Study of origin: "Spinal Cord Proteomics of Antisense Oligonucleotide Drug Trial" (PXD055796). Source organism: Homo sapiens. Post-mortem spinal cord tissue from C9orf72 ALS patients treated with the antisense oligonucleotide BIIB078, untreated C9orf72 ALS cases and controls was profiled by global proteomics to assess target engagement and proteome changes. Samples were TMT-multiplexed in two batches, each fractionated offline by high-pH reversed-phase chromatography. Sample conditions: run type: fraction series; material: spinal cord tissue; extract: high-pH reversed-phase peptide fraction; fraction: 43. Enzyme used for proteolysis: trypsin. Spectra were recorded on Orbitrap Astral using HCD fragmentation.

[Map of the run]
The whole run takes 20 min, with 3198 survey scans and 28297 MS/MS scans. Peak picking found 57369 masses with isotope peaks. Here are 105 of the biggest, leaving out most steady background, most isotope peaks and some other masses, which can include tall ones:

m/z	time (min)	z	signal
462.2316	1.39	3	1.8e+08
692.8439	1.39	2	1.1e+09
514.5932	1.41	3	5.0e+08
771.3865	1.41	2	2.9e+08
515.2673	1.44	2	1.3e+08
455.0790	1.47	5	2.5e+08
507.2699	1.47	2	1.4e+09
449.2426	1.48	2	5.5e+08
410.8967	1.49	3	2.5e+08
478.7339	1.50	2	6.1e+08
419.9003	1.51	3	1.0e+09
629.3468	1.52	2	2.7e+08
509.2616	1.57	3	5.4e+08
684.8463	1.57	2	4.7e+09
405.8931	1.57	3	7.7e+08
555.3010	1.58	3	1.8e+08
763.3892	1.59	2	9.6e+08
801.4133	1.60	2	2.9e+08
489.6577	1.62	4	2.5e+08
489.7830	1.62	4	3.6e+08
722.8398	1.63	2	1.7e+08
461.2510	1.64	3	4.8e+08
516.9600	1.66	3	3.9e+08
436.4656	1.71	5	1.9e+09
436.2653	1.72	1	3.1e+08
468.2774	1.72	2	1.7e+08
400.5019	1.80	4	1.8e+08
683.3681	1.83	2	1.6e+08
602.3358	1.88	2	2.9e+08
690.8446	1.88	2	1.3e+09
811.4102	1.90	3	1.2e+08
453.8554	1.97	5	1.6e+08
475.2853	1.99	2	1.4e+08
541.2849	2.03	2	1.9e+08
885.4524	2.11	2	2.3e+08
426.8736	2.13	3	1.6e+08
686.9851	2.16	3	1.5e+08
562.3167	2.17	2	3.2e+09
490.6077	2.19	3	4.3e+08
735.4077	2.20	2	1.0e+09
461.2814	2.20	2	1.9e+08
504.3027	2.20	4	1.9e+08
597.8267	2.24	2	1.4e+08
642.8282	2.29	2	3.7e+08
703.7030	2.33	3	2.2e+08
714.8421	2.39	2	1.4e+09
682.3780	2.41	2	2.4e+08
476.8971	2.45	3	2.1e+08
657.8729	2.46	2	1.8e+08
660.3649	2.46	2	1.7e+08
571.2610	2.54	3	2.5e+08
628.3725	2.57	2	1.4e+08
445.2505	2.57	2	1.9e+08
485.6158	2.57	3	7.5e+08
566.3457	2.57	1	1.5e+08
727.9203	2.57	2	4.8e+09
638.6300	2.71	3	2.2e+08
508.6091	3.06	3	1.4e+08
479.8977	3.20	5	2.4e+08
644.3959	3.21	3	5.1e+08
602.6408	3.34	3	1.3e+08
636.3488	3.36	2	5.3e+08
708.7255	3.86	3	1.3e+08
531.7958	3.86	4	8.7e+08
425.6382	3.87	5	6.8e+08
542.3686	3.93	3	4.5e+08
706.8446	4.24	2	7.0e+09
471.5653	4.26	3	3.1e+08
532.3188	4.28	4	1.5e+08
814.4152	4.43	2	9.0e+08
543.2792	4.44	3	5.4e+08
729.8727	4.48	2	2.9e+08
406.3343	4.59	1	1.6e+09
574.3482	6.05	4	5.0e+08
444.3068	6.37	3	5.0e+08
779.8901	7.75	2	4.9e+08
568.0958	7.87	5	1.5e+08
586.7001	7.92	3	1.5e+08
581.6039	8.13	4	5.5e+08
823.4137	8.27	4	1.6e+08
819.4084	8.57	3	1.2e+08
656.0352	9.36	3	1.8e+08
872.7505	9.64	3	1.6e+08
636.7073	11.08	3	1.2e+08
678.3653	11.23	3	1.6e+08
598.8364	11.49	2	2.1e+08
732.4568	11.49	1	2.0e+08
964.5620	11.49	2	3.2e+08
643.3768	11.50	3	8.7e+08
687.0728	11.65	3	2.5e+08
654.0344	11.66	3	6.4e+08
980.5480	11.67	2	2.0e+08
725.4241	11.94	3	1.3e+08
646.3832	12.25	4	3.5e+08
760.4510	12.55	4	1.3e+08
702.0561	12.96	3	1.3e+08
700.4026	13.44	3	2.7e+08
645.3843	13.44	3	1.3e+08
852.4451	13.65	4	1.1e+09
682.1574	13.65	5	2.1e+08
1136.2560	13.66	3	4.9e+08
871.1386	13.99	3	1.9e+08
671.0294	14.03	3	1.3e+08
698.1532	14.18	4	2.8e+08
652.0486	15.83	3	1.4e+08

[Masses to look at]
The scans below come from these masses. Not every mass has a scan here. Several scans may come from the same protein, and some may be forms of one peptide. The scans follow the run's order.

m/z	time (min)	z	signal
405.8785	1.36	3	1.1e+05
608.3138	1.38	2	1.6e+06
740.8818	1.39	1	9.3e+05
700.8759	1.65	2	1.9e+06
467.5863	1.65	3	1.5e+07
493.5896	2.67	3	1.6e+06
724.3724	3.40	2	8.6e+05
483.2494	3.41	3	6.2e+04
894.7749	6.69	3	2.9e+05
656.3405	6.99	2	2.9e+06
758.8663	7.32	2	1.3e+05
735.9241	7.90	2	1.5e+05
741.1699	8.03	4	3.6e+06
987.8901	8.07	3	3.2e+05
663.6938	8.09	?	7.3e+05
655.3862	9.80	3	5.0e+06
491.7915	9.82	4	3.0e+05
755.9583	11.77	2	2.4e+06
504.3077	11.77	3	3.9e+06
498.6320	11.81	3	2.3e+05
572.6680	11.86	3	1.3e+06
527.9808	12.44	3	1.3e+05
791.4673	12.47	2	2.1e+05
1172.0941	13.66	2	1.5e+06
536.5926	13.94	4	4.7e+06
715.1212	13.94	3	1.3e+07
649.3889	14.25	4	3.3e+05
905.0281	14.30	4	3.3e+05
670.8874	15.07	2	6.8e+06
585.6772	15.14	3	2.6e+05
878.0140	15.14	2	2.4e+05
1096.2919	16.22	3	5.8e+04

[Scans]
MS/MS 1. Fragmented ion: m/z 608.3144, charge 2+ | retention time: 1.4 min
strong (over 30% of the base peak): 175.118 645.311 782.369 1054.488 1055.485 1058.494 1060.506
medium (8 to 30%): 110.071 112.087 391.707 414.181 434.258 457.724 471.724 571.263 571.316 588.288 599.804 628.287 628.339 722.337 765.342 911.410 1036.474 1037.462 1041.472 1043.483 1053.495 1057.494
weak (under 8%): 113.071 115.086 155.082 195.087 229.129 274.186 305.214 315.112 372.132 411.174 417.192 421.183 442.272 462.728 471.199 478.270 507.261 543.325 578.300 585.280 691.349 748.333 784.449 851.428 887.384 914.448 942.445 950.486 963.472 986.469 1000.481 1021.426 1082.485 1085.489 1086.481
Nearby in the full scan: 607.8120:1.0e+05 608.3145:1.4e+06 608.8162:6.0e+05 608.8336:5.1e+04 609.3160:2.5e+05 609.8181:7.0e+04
Identified fragments:
175.118,y1
274.186,y2
588.288,y5
645.311,y6
782.369,y7
434.258,b1
571.316,b2
628.339,b3
391.707,b5++
942.445,b6
471.724,b6++
417.192,y3-NH3
571.263,y5-NH3
628.287,y6-NH3
765.342,y7-NH3
543.325,a2
914.448,a6
599.804,parent-NH3++
315.112,internal PGC[Carbamidomethyl]
372.132,internal GPGC[Carbamidomethyl]
414.181,internal PGC[Carbamidomethyl]V
110.071,H immonium
112.087,R-NH3 immonium
305.214,cleaved tag
First choice: [TMTpro]-EHGPGC[Carbamidomethyl]VR (confident)
Protein: Sodium/potassium-transporting ATPase subunit beta-1-interacting protein 3 (NKAIN3, Q8N8D7)

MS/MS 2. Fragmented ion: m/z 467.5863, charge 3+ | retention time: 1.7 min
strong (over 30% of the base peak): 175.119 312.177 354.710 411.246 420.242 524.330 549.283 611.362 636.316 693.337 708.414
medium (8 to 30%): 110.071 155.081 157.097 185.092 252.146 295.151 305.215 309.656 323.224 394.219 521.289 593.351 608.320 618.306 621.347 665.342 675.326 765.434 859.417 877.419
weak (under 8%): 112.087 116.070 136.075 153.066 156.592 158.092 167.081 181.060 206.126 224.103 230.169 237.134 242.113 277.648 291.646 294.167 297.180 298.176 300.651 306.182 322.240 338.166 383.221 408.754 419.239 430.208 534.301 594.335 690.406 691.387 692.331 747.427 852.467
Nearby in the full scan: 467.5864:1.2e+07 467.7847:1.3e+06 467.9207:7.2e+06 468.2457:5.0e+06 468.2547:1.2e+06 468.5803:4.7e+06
Identified fragments:
175.119,y1
312.177,y2
156.592,y2++
411.246,y3
206.126,y3++
524.330,y4
611.362,y5
306.182,y5++
708.414,y6
354.710,y6++
765.434,y7
383.221,y7++
852.467,y8
420.242,b1
549.283,b2
636.316,b3
693.337,b4
877.419,b6
158.092,y1-NH3
294.167,y2-H2O
295.151,y2-NH3
394.219,y3-NH3
593.351,y5-H2O
594.335,y5-NH3
297.180,y5-H2O++
690.406,y6-H2O
691.387,y6-NH3
747.427,y7-H2O
618.306,b3-H2O
675.326,b4-H2O
859.417,b6-H2O
521.289,a2
608.320,a3
665.342,a4
155.081,internal GP
157.097,internal PS-CO
167.081,internal PS-H2O
185.092,internal PS
224.103,internal SGP-H2O
237.134,internal VH
242.113,internal SGP
298.176,internal PSI
534.301,internal PSIVH
110.071,H immonium
112.087,R-NH3 immonium
305.215,cleaved tag
First choice: [TMTpro]-DESGPSIVHR (confident)
Protein: Actin, cytoplasmic 2 (ACTG1, P63261) (or a close relative)

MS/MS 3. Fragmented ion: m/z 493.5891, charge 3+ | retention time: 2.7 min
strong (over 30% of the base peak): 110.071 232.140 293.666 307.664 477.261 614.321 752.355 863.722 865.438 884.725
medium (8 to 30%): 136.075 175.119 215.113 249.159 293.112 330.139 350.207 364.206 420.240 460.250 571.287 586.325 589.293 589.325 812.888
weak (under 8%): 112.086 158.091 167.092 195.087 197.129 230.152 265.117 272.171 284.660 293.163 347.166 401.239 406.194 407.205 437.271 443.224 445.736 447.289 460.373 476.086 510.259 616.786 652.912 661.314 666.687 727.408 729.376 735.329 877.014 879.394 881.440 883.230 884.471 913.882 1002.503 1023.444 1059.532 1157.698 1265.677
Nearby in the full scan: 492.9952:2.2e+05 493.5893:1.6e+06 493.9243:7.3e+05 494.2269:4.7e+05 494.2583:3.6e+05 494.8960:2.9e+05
Identified fragments:
175.119,y1
232.140,y2
347.166,y3
460.250,y4
589.293,y5
752.355,y6
865.438,y7
1002.503,y8
420.240,b1
477.261,b2
614.321,b3
307.664,b3++
727.408,b4
364.206,b4++
445.736,b5++
510.259,b6++
158.091,y1-NH3
215.113,y2-NH3
330.139,y3-NH3
443.224,y4-NH3
571.287,y5-H2O
735.329,y6-NH3
586.325,a3
167.092,internal GH-CO
195.087,internal GH
265.117,internal YE-CO
293.112,internal YE
406.194,internal LYE
110.071,H immonium
112.086,R-NH3 immonium
136.075,Y immonium
First choice: [TMTpro]-DGHLYELDGR (confident)
Protein: Ubiquitin carboxyl-terminal hydrolase isozyme L1 (UCHL1, P09936) (or a close relative)

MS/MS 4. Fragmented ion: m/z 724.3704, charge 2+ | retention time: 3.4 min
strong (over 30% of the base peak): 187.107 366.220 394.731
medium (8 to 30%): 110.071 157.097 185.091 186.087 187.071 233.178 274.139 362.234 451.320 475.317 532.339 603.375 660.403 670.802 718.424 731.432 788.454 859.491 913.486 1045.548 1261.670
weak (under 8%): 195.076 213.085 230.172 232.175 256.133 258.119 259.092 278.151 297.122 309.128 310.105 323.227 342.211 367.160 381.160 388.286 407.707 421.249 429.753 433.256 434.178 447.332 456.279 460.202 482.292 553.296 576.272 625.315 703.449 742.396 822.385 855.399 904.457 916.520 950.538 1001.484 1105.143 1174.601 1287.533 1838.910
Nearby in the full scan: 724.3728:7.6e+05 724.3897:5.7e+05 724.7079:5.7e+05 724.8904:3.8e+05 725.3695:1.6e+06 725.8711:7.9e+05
Identified fragments:
187.107,y2
274.139,y3
362.234,b1
475.317,b2
532.339,b3
603.375,b4
660.403,b5
731.432,b6
788.454,b7
859.491,b8
916.520,b9
1045.548,b10
1174.601,b11
157.097,internal SP-CO
185.091,internal SP
186.087,internal GAG
187.071,internal GE
259.092,internal EE
First choice: [TMTpro]-GLGAGAGAGEESPA (confident)
Protein: Membrane-associated progesterone receptor component 2 (PGRMC2, O15173)

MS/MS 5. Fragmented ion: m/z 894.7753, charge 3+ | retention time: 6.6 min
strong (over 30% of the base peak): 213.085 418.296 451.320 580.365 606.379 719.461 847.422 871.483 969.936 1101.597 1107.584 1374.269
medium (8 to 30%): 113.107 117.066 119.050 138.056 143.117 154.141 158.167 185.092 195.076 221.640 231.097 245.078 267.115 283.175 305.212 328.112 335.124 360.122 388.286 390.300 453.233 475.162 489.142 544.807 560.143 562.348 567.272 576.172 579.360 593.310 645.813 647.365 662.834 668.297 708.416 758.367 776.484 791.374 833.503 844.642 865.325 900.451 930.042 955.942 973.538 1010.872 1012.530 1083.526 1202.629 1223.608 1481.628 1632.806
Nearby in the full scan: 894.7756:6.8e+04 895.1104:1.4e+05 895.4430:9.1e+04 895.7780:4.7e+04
Identified fragments:
451.320,y1
580.365,y2
708.416,y3
871.483,y4
1202.629,y7
418.296,b1
606.379,b3
719.461,b4
776.484,b5
1107.584,b8
562.348,y2-H2O
390.300,a1
489.142,internal DEDE
305.212,cleaved tag
First choice: [TMTpro]-LTSIGSDEDEETETYQEK[TMTpro] (confident)
Protein: Solute carrier family 12 member 6 (SLC12A6, Q9UHW9)

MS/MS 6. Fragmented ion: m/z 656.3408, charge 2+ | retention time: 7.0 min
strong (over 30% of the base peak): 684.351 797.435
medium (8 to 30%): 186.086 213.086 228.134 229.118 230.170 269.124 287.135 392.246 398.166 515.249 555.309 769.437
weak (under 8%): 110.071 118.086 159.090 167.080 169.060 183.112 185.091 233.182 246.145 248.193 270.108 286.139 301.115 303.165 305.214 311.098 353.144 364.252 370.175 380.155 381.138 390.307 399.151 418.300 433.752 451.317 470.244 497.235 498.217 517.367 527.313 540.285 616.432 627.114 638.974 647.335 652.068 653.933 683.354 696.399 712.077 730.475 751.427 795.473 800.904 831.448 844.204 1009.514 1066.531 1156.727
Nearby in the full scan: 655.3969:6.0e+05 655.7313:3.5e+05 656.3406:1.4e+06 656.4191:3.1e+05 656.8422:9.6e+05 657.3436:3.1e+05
Identified fragments:
118.086,y1
246.145,y2
303.165,y3
515.249,y5
392.246,b1
555.309,b2
684.351,b3
797.435,b4
1009.514,b6
1066.531,b7
228.134,y2-H2O
229.118,y2-NH3
286.139,y3-NH3
497.235,y5-H2O
498.217,y5-NH3
364.252,a1
527.313,a2
769.437,a4
647.335,parent-H2O++
185.091,internal PD-CO
186.086,internal GQ
213.086,internal PD
270.108,internal PDG
301.115,internal DGQ
398.166,internal PDGQ
305.214,cleaved tag
First choice: [TMTpro]-SYELPDGQV (confident)
Protein: Actin, cytoplasmic 2 (ACTG1, P63261) (or a close relative)

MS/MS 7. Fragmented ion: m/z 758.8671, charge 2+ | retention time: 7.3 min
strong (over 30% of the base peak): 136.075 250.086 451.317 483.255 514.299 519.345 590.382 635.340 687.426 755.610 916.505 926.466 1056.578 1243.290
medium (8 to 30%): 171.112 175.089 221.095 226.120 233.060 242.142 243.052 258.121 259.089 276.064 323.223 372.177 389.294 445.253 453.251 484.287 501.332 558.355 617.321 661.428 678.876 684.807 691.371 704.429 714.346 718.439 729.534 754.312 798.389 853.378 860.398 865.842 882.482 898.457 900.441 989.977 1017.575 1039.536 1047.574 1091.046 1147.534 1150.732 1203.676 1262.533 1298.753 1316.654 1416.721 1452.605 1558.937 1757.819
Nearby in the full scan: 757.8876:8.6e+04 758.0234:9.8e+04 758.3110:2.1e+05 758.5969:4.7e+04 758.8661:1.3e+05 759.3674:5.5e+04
Identified fragments:
250.086,y2
635.340,b3
798.389,b4
926.466,b5
1039.536,b6
617.321,b3-H2O
898.457,a5
136.075,Y immonium
First choice: [TMTpro]-SNEYQLIDC[Carbamidomethyl]A (confident)
Protein: Guanine nucleotide-binding protein G(s) subunit alpha isoforms short (GNAS, P63092) (or a close relative)

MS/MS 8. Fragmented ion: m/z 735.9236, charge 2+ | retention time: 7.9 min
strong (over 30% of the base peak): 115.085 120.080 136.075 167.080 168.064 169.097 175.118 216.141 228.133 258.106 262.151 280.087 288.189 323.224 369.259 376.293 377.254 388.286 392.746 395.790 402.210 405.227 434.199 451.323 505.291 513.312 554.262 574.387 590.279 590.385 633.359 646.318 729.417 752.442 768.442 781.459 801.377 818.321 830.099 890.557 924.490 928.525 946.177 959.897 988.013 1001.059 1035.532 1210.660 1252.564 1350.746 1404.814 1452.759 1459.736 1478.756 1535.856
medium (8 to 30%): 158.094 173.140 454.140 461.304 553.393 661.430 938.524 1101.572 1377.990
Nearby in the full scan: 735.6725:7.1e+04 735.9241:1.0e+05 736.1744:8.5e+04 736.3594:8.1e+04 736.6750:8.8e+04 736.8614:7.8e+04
Identified fragments: no assignments
First choice: unknown

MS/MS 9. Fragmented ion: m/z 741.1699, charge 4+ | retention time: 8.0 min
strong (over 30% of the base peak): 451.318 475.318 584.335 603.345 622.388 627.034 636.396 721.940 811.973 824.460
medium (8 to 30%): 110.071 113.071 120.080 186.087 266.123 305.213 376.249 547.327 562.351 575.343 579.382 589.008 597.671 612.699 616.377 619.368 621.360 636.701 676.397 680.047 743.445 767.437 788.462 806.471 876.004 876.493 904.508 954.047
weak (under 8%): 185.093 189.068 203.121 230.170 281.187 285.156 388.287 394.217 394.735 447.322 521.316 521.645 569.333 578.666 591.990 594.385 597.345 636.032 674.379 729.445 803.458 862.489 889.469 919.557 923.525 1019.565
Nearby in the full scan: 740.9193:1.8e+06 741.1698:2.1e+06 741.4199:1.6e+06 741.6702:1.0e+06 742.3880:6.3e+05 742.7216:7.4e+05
Identified fragments:
451.318,y1
579.382,y2
636.396,y3
767.437,y4
824.460,y5
923.525,y6
376.249,b1
475.318,b2
622.388,b3
806.471,b5
919.557,b6
616.377,b9++
876.004,b13++
584.335,b13+++
904.508,b14++
603.345,b14+++
954.047,b15++
1019.565,b16++
680.047,b16+++
562.351,y2-NH3
619.368,y3-NH3
788.462,b5-H2O
447.322,a2
594.385,a3
185.093,internal PS
186.087,internal GQ
189.068,internal GM
110.071,H immonium
120.080,F immonium
305.213,cleaved tag
First choice: [TMTpro]-AVFPSIVGRPRHQ[Deamidated]GVMVGMGQK[TMTpro] picked at isotope +1 (fairly confident)
Protein: Actin, cytoplasmic 2 (ACTG1, P63261) (or a close relative)

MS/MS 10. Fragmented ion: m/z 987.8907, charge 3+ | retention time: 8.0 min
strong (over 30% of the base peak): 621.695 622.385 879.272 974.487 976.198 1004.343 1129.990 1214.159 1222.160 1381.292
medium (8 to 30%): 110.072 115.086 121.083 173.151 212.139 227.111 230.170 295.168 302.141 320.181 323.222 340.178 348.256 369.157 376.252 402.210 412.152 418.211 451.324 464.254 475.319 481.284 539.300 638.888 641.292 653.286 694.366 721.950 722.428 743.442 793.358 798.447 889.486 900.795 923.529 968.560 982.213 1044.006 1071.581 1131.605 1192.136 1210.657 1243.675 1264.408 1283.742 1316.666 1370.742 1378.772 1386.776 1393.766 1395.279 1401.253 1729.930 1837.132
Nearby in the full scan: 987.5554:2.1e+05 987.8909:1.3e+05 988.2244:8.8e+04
Identified fragments:
451.324,y1
923.529,y6
1210.657,y9
1729.930,y13
1243.675,y20++
376.252,b1
475.319,b2
622.385,b3
348.256,a1
110.072,H immonium
First choice: [TMTpro]-AVFPSIVGRPRHQ[Deamidated]GVMVGMGQK[TMTpro] picked at isotope +1 (tentative)
Protein: Actin, cytoplasmic 2 (ACTG1, P63261) (or a close relative), if the peptide is right

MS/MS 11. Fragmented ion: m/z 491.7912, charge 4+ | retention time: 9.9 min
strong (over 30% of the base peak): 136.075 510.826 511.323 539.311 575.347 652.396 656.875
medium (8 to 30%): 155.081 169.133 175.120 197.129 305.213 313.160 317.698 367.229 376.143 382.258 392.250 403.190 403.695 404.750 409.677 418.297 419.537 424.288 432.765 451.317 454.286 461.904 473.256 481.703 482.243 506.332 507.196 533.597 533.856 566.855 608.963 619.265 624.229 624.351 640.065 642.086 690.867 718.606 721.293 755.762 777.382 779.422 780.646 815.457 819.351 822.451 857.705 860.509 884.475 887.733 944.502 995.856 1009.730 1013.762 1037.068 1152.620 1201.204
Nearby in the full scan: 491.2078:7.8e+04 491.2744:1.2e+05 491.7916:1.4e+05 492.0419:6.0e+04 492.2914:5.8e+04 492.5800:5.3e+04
Identified fragments:
175.120,y1
404.750,y4++
454.286,y5++
510.826,y6++
575.347,y7++
656.875,y8++
392.250,b1
539.311,b2
652.396,b3
815.457,b4
944.502,b5
511.323,a2
136.075,Y immonium
305.213,cleaved tag
First choice: [TMTpro]-SFLYEIVSNK[TMTpro]R (confident)
Protein: Deoxynucleoside triphosphate triphosphohydrolase SAMHD1 (SAMHD1, Q9Y3Z3)

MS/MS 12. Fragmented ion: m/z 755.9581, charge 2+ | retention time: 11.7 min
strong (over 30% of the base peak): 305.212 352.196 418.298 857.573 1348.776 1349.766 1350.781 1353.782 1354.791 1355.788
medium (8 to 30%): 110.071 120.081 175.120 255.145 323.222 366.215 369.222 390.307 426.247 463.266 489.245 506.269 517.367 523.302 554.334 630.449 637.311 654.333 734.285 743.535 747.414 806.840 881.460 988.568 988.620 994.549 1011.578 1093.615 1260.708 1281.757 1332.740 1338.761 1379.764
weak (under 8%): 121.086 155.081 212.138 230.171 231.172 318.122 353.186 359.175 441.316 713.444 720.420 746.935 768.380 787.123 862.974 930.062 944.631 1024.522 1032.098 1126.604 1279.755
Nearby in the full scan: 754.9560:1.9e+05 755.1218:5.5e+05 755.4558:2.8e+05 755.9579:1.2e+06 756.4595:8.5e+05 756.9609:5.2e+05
Identified fragments:
175.120,y1
369.222,y3
426.247,y4
523.302,y5
654.333,y6
768.380,y7
881.460,y8
994.549,y9
1093.615,y10
418.298,b1
517.367,b2
630.449,b3
743.535,b4
857.573,b5
988.620,b6
255.145,y2-NH3
352.196,y3-NH3
506.269,y5-NH3
637.311,y6-NH3
390.307,a1
359.175,internal LNM
305.212,cleaved tag
First choice: [TMTpro]-LVLLNMPGPPR (confident)
Protein: Solute carrier family 12 member 6 (SLC12A6, Q9UHW9) (or a close relative)

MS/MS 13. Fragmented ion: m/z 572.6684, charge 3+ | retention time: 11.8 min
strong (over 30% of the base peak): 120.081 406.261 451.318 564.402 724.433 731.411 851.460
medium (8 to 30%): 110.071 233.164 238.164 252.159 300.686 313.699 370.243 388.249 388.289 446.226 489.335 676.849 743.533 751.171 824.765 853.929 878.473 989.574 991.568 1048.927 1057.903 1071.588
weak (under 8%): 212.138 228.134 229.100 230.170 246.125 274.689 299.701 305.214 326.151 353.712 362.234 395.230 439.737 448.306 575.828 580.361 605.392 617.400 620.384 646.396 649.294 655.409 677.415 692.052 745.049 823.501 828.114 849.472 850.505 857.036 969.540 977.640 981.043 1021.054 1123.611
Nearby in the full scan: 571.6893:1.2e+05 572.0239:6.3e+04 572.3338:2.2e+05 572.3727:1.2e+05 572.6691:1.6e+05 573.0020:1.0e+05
Identified fragments: no assignments
First choice: unassigned

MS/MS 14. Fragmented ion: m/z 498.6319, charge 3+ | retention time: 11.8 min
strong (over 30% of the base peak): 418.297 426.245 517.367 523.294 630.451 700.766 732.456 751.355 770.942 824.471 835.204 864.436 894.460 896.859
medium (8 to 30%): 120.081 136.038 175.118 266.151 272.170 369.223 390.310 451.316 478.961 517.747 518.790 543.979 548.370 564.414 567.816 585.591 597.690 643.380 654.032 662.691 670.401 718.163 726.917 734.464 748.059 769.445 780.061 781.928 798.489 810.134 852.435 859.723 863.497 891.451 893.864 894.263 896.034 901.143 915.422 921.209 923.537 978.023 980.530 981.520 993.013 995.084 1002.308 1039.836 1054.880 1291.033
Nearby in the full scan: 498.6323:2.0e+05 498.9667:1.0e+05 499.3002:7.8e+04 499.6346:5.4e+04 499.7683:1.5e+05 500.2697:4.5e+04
Relative to scan 12, the neutral mass is about 17.03 Da lighter. The peaks in common include that scan's b1, b2, b3, y1, y3, y4 and y5. Moved by the same mass: that scan's y7 to 751.355, y8 to 864.436.
Identified fragments:
175.118,y1
272.170,y2
369.223,y3
426.245,y4
523.294,y5
751.355,y7
864.436,y8
418.297,b1
517.367,b2
630.451,b3
390.310,a1
First choice: [TMTpro]-LVLLN[Ammonia-loss]MPGPPR (leaning)
Protein: Solute carrier family 12 member 6 (SLC12A6, Q9UHW9) (or a close relative), if the peptide is right

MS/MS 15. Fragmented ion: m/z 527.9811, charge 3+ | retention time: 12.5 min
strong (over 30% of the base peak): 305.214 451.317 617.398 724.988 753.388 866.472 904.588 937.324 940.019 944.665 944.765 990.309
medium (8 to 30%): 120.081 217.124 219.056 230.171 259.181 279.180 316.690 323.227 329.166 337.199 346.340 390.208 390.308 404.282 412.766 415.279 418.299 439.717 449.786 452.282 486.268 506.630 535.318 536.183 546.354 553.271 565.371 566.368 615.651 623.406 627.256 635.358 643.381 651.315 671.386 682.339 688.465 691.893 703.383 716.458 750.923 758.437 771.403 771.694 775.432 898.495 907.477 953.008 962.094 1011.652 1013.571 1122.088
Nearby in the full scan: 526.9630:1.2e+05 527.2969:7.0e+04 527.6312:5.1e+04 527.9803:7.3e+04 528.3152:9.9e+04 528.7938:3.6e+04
Identified fragments:
390.208,y4
553.271,y5
753.388,y7
866.472,y8
418.299,b1
546.354,b2
617.398,b3
716.458,b4
1011.652,b7-H2O
390.308,a1
688.465,a4
305.214,cleaved tag
First choice: [TMTpro]-IQAVLSLYASGR (confident)
Protein: Actin, cytoplasmic 2 (ACTG1, P63261) (or a close relative)

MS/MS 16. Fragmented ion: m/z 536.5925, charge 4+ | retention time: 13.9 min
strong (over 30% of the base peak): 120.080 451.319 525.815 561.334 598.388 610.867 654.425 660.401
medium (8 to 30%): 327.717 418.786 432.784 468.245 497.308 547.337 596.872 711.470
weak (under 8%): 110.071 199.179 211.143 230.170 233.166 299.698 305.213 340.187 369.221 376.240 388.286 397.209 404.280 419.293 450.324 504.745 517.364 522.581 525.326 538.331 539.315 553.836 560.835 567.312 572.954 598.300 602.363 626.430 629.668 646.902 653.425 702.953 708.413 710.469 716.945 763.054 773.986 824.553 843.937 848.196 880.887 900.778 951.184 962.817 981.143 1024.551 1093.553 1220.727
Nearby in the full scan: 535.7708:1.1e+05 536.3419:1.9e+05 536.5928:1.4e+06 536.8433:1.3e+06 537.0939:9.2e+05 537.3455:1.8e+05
Identified fragments:
451.319,y1
598.388,y2
299.698,y2++
711.470,y3
824.553,y4
404.280,b1
517.364,b2
654.425,b3
327.717,b3++
376.240,b4++
432.784,b5++
497.308,b6++
525.815,b7++
561.334,b8++
1220.727,b9
610.867,b9++
660.401,b10++
716.945,b11++
626.430,a3
211.143,internal PL
340.187,internal PLE
397.209,internal PLEG
468.245,internal PLEGA
567.312,internal PLEGAV
110.071,H immonium
120.080,F immonium
305.213,cleaved tag
First choice: [TMTpro]-VLHPLEGAVVIIFK[TMTpro] (confident)
Protein: CD166 antigen (ALCAM, Q13740)

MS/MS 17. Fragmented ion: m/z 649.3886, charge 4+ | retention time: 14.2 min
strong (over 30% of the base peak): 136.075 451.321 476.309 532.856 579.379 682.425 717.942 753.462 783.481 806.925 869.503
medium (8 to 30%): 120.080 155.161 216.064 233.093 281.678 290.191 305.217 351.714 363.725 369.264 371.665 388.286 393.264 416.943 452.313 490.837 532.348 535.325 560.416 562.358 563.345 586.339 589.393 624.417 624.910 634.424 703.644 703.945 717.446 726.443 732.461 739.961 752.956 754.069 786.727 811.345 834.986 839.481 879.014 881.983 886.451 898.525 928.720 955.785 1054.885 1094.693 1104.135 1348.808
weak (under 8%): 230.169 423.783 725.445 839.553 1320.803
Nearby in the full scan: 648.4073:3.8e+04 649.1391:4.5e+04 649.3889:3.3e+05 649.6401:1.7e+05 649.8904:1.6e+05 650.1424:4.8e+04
Identified fragments:
451.321,y1
579.379,y2
290.191,y2++
726.443,y3
363.725,y3++
369.264,b1++
476.309,b3++
532.856,b4++
589.393,b5++
624.910,b6++
682.425,b7++
717.942,b8++
753.462,b9++
834.986,b10++
562.358,y2-NH3
281.678,y2-NH3++
869.503,b11-H2O++
120.080,F immonium
136.075,Y immonium
First choice: [TMTpro]-K[TMTpro]VDIIADAAYSIFQK[TMTpro] (confident)
Protein: Hydroxysteroid dehydrogenase-like protein 2 (HSDL2, Q6YN16)

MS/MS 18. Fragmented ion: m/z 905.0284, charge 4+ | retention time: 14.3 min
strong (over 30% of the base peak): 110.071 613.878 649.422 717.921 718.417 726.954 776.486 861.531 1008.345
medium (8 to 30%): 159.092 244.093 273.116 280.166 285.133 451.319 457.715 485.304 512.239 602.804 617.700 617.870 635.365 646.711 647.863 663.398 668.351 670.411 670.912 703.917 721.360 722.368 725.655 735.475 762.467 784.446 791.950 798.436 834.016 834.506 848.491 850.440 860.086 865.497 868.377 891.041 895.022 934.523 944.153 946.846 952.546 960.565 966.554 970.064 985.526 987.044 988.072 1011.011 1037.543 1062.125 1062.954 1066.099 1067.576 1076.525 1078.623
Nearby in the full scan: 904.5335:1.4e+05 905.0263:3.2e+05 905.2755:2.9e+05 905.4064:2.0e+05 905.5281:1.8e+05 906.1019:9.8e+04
Identified fragments:
451.319,y1
649.422,y3
865.497,y5
647.863,y9++
613.878,b6++
670.411,b7++
726.954,b8++
776.486,b9++
834.016,b10++
891.041,b11++
970.064,b13++
1062.125,b15++
960.565,y6-H2O
First choice: [TMTpro]-K[TMTpro]FGGIDILVN[Deamidated]NASAISLTNTLDTPTK[TMTpro] (tentative) or [TMTpro]-K[TMTpro]FGGIDILVNN[Deamidated]ASAISLTNTLDTPTK[TMTpro] (doubtful)
Protein: Hydroxysteroid dehydrogenase-like protein 2 (HSDL2, Q6YN16), if the peptide is right

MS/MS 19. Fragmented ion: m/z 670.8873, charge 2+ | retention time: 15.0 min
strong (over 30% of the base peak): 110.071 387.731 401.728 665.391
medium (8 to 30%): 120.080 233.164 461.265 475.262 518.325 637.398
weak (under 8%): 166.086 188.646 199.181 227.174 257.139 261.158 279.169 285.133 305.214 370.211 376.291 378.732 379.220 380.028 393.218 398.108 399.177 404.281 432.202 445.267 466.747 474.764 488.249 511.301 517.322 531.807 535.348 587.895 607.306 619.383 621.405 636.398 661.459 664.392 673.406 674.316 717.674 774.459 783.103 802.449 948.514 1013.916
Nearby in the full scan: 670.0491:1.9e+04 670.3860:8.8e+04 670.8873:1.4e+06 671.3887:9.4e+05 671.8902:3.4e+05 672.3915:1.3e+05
Identified fragments:
166.086,y1
279.169,y2
404.281,b1
518.325,b2
665.391,b3
802.449,b4
401.728,b4++
475.262,b5++
531.807,b6++
261.158,y2-H2O
393.218,b4-NH3++
466.747,b5-NH3++
637.398,a3
774.459,a4
199.181,internal IL-CO
227.174,internal IL
257.139,internal FH-CO
285.133,internal FH
399.177,internal NFH
432.202,internal FHF
511.301,internal HFIL
110.071,H immonium
120.080,F immonium
305.214,cleaved tag
First choice: [TMTpro]-VNFHFILF (confident)
Protein: Ubiquitin carboxyl-terminal hydrolase isozyme L1 (UCHL1, P09936)

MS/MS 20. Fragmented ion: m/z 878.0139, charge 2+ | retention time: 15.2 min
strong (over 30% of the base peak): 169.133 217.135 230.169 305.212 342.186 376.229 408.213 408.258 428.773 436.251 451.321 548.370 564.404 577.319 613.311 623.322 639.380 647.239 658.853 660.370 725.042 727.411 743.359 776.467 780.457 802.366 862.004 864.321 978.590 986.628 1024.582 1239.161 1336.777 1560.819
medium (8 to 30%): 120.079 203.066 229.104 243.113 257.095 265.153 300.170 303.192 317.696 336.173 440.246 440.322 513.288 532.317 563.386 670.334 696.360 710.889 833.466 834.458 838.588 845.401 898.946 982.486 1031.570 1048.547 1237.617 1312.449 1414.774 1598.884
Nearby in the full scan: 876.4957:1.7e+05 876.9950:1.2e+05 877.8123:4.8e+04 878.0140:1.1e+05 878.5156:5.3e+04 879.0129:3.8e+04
Identified fragments:
451.321,y1
564.404,y2
978.590,y5
436.251,b1
408.258,a1
305.212,cleaved tag
First choice: [TMTpro]-MPMIWLDLK[TMTpro] (fairly confident)
Protein: Tyrosine-protein phosphatase non-receptor type 23 (PTPN23, Q9H3S7)

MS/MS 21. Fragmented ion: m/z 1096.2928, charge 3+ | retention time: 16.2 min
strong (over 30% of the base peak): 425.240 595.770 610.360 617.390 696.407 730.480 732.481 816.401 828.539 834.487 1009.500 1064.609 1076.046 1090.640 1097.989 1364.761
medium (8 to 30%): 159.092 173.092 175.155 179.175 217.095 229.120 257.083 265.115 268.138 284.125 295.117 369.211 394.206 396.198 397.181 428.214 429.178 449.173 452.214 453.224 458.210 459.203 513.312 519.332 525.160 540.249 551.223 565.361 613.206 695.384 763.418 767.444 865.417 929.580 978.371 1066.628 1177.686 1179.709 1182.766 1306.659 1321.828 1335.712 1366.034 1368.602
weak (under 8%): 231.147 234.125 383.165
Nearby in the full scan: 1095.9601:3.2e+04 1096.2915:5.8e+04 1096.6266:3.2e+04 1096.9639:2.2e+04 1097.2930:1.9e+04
Identified fragments:
565.361,y2
696.407,y3
767.444,y4
1064.609,y7
1177.686,y8
617.390,b4
730.480,b5
369.211,internal PISA
425.240,internal PVLD
428.214,internal DLAQ
159.092,W immonium
First choice: [TMTpro]-AAAVLPVLDLAQRQN[Deamidated]GWLPISAMNK[TMTpro] picked at isotope +1 (tentative)
Protein: NADH dehydrogenase [ubiquinone] flavoprotein 2, mitochondrial (NDUFV2, P19404), if the peptide is right

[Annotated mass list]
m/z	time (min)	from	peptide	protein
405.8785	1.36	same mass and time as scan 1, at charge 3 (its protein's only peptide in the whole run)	[TMTpro]-EHGPGC[Carbamidomethyl]VR	NKAIN3 (rests on one peptide)
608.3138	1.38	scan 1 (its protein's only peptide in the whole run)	[TMTpro]-EHGPGC[Carbamidomethyl]VR	NKAIN3 (rests on one peptide)
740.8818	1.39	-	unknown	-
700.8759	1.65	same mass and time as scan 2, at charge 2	[TMTpro]-DESGPSIVHR	ACTG1 (or a close relative)
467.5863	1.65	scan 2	[TMTpro]-DESGPSIVHR	ACTG1 (or a close relative)
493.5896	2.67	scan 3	[TMTpro]-DGHLYELDGR	UCHL1 (or a close relative)
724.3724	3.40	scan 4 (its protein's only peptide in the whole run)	[TMTpro]-GLGAGAGAGEESPA	PGRMC2 (rests on one peptide)
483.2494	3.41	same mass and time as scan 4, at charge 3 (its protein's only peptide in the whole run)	[TMTpro]-GLGAGAGAGEESPA	PGRMC2 (rests on one peptide)
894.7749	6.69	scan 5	[TMTpro]-LTSIGSDEDEETETYQEK[TMTpro]	SLC12A6
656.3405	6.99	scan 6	[TMTpro]-SYELPDGQV	ACTG1 (or a close relative)
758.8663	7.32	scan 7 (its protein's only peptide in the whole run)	[TMTpro]-SNEYQLIDC[Carbamidomethyl]A	GNAS (or a close relative) (rests on one peptide)
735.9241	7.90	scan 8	unknown	-
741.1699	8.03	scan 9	[TMTpro]-AVFPSIVGRPRHQ[Deamidated]GVMVGMGQK[TMTpro] picked at isotope +1	ACTG1 (or a close relative)
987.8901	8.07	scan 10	[TMTpro]-AVFPSIVGRPRHQ[Deamidated]GVMVGMGQK[TMTpro] picked at isotope +1 (uncertain)	ACTG1 (or a close relative), if the peptide is right
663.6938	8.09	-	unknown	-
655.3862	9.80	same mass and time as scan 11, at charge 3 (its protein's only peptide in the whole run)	[TMTpro]-SFLYEIVSNK[TMTpro]R	SAMHD1 (rests on one peptide)
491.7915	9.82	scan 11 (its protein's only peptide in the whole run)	[TMTpro]-SFLYEIVSNK[TMTpro]R	SAMHD1 (rests on one peptide)
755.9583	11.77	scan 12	[TMTpro]-LVLLNMPGPPR	SLC12A6 (or a close relative)
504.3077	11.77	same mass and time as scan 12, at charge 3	[TMTpro]-LVLLNMPGPPR	SLC12A6 (or a close relative)
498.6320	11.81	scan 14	[TMTpro]-LVLLN[Ammonia-loss]MPGPPR (uncertain)	SLC12A6 (or a close relative), if the peptide is right
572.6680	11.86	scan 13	unknown	-
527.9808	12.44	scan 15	[TMTpro]-IQAVLSLYASGR	ACTG1 (or a close relative)
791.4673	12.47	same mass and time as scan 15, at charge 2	[TMTpro]-IQAVLSLYASGR	ACTG1 (or a close relative)
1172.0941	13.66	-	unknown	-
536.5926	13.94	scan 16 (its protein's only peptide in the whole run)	[TMTpro]-VLHPLEGAVVIIFK[TMTpro]	ALCAM (rests on one peptide)
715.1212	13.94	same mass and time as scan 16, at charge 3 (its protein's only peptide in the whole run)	[TMTpro]-VLHPLEGAVVIIFK[TMTpro]	ALCAM (rests on one peptide)
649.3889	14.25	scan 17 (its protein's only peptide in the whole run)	[TMTpro]-K[TMTpro]VDIIADAAYSIFQK[TMTpro]	HSDL2 (rests on one peptide)
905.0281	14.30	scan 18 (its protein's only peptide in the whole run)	[TMTpro]-K[TMTpro]FGGIDILVN[Deamidated]NASAISLTNTLDTPTK[TMTpro] (only a guess)	HSDL2, if the peptide is right (rests on one peptide)
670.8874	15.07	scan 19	[TMTpro]-VNFHFILF	UCHL1
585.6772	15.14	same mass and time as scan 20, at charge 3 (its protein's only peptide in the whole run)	[TMTpro]-MPMIWLDLK[TMTpro]	PTPN23 (rests on one peptide)
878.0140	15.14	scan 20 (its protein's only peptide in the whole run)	[TMTpro]-MPMIWLDLK[TMTpro]	PTPN23 (rests on one peptide)
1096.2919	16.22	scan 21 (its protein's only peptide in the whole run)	[TMTpro]-AAAVLPVLDLAQRQN[Deamidated]GWLPISAMNK[TMTpro] picked at isotope +1 (uncertain)	NDUFV2, if the peptide is right (rests on one peptide)

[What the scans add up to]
- Scans 2, 6, 9 and 15: 4 peptides of Actin, cytoplasmic 2 (ACTG1, P63261). These scans cover residues 29-50, 136-147, 239-247 and 363-372 of its 375 residues. Each could also come from a close relative. Scan 10 may belong here too.
- Scans 3 and 19: 2 peptides of Ubiquitin carboxyl-terminal hydrolase isozyme L1 (UCHL1, P09936). These scans cover residues 158-165 and 169-178 of its 223 residues. 1 of the peptides could also come from a close relative.
- Scans 5 and 12: 2 peptides of Solute carrier family 12 member 6 (SLC12A6, Q9UHW9). These scans cover residues 1027-1044 and 1103-1113 of its 1150 residues. 1 of the peptides could also come from a close relative. Scan 14 may belong here too.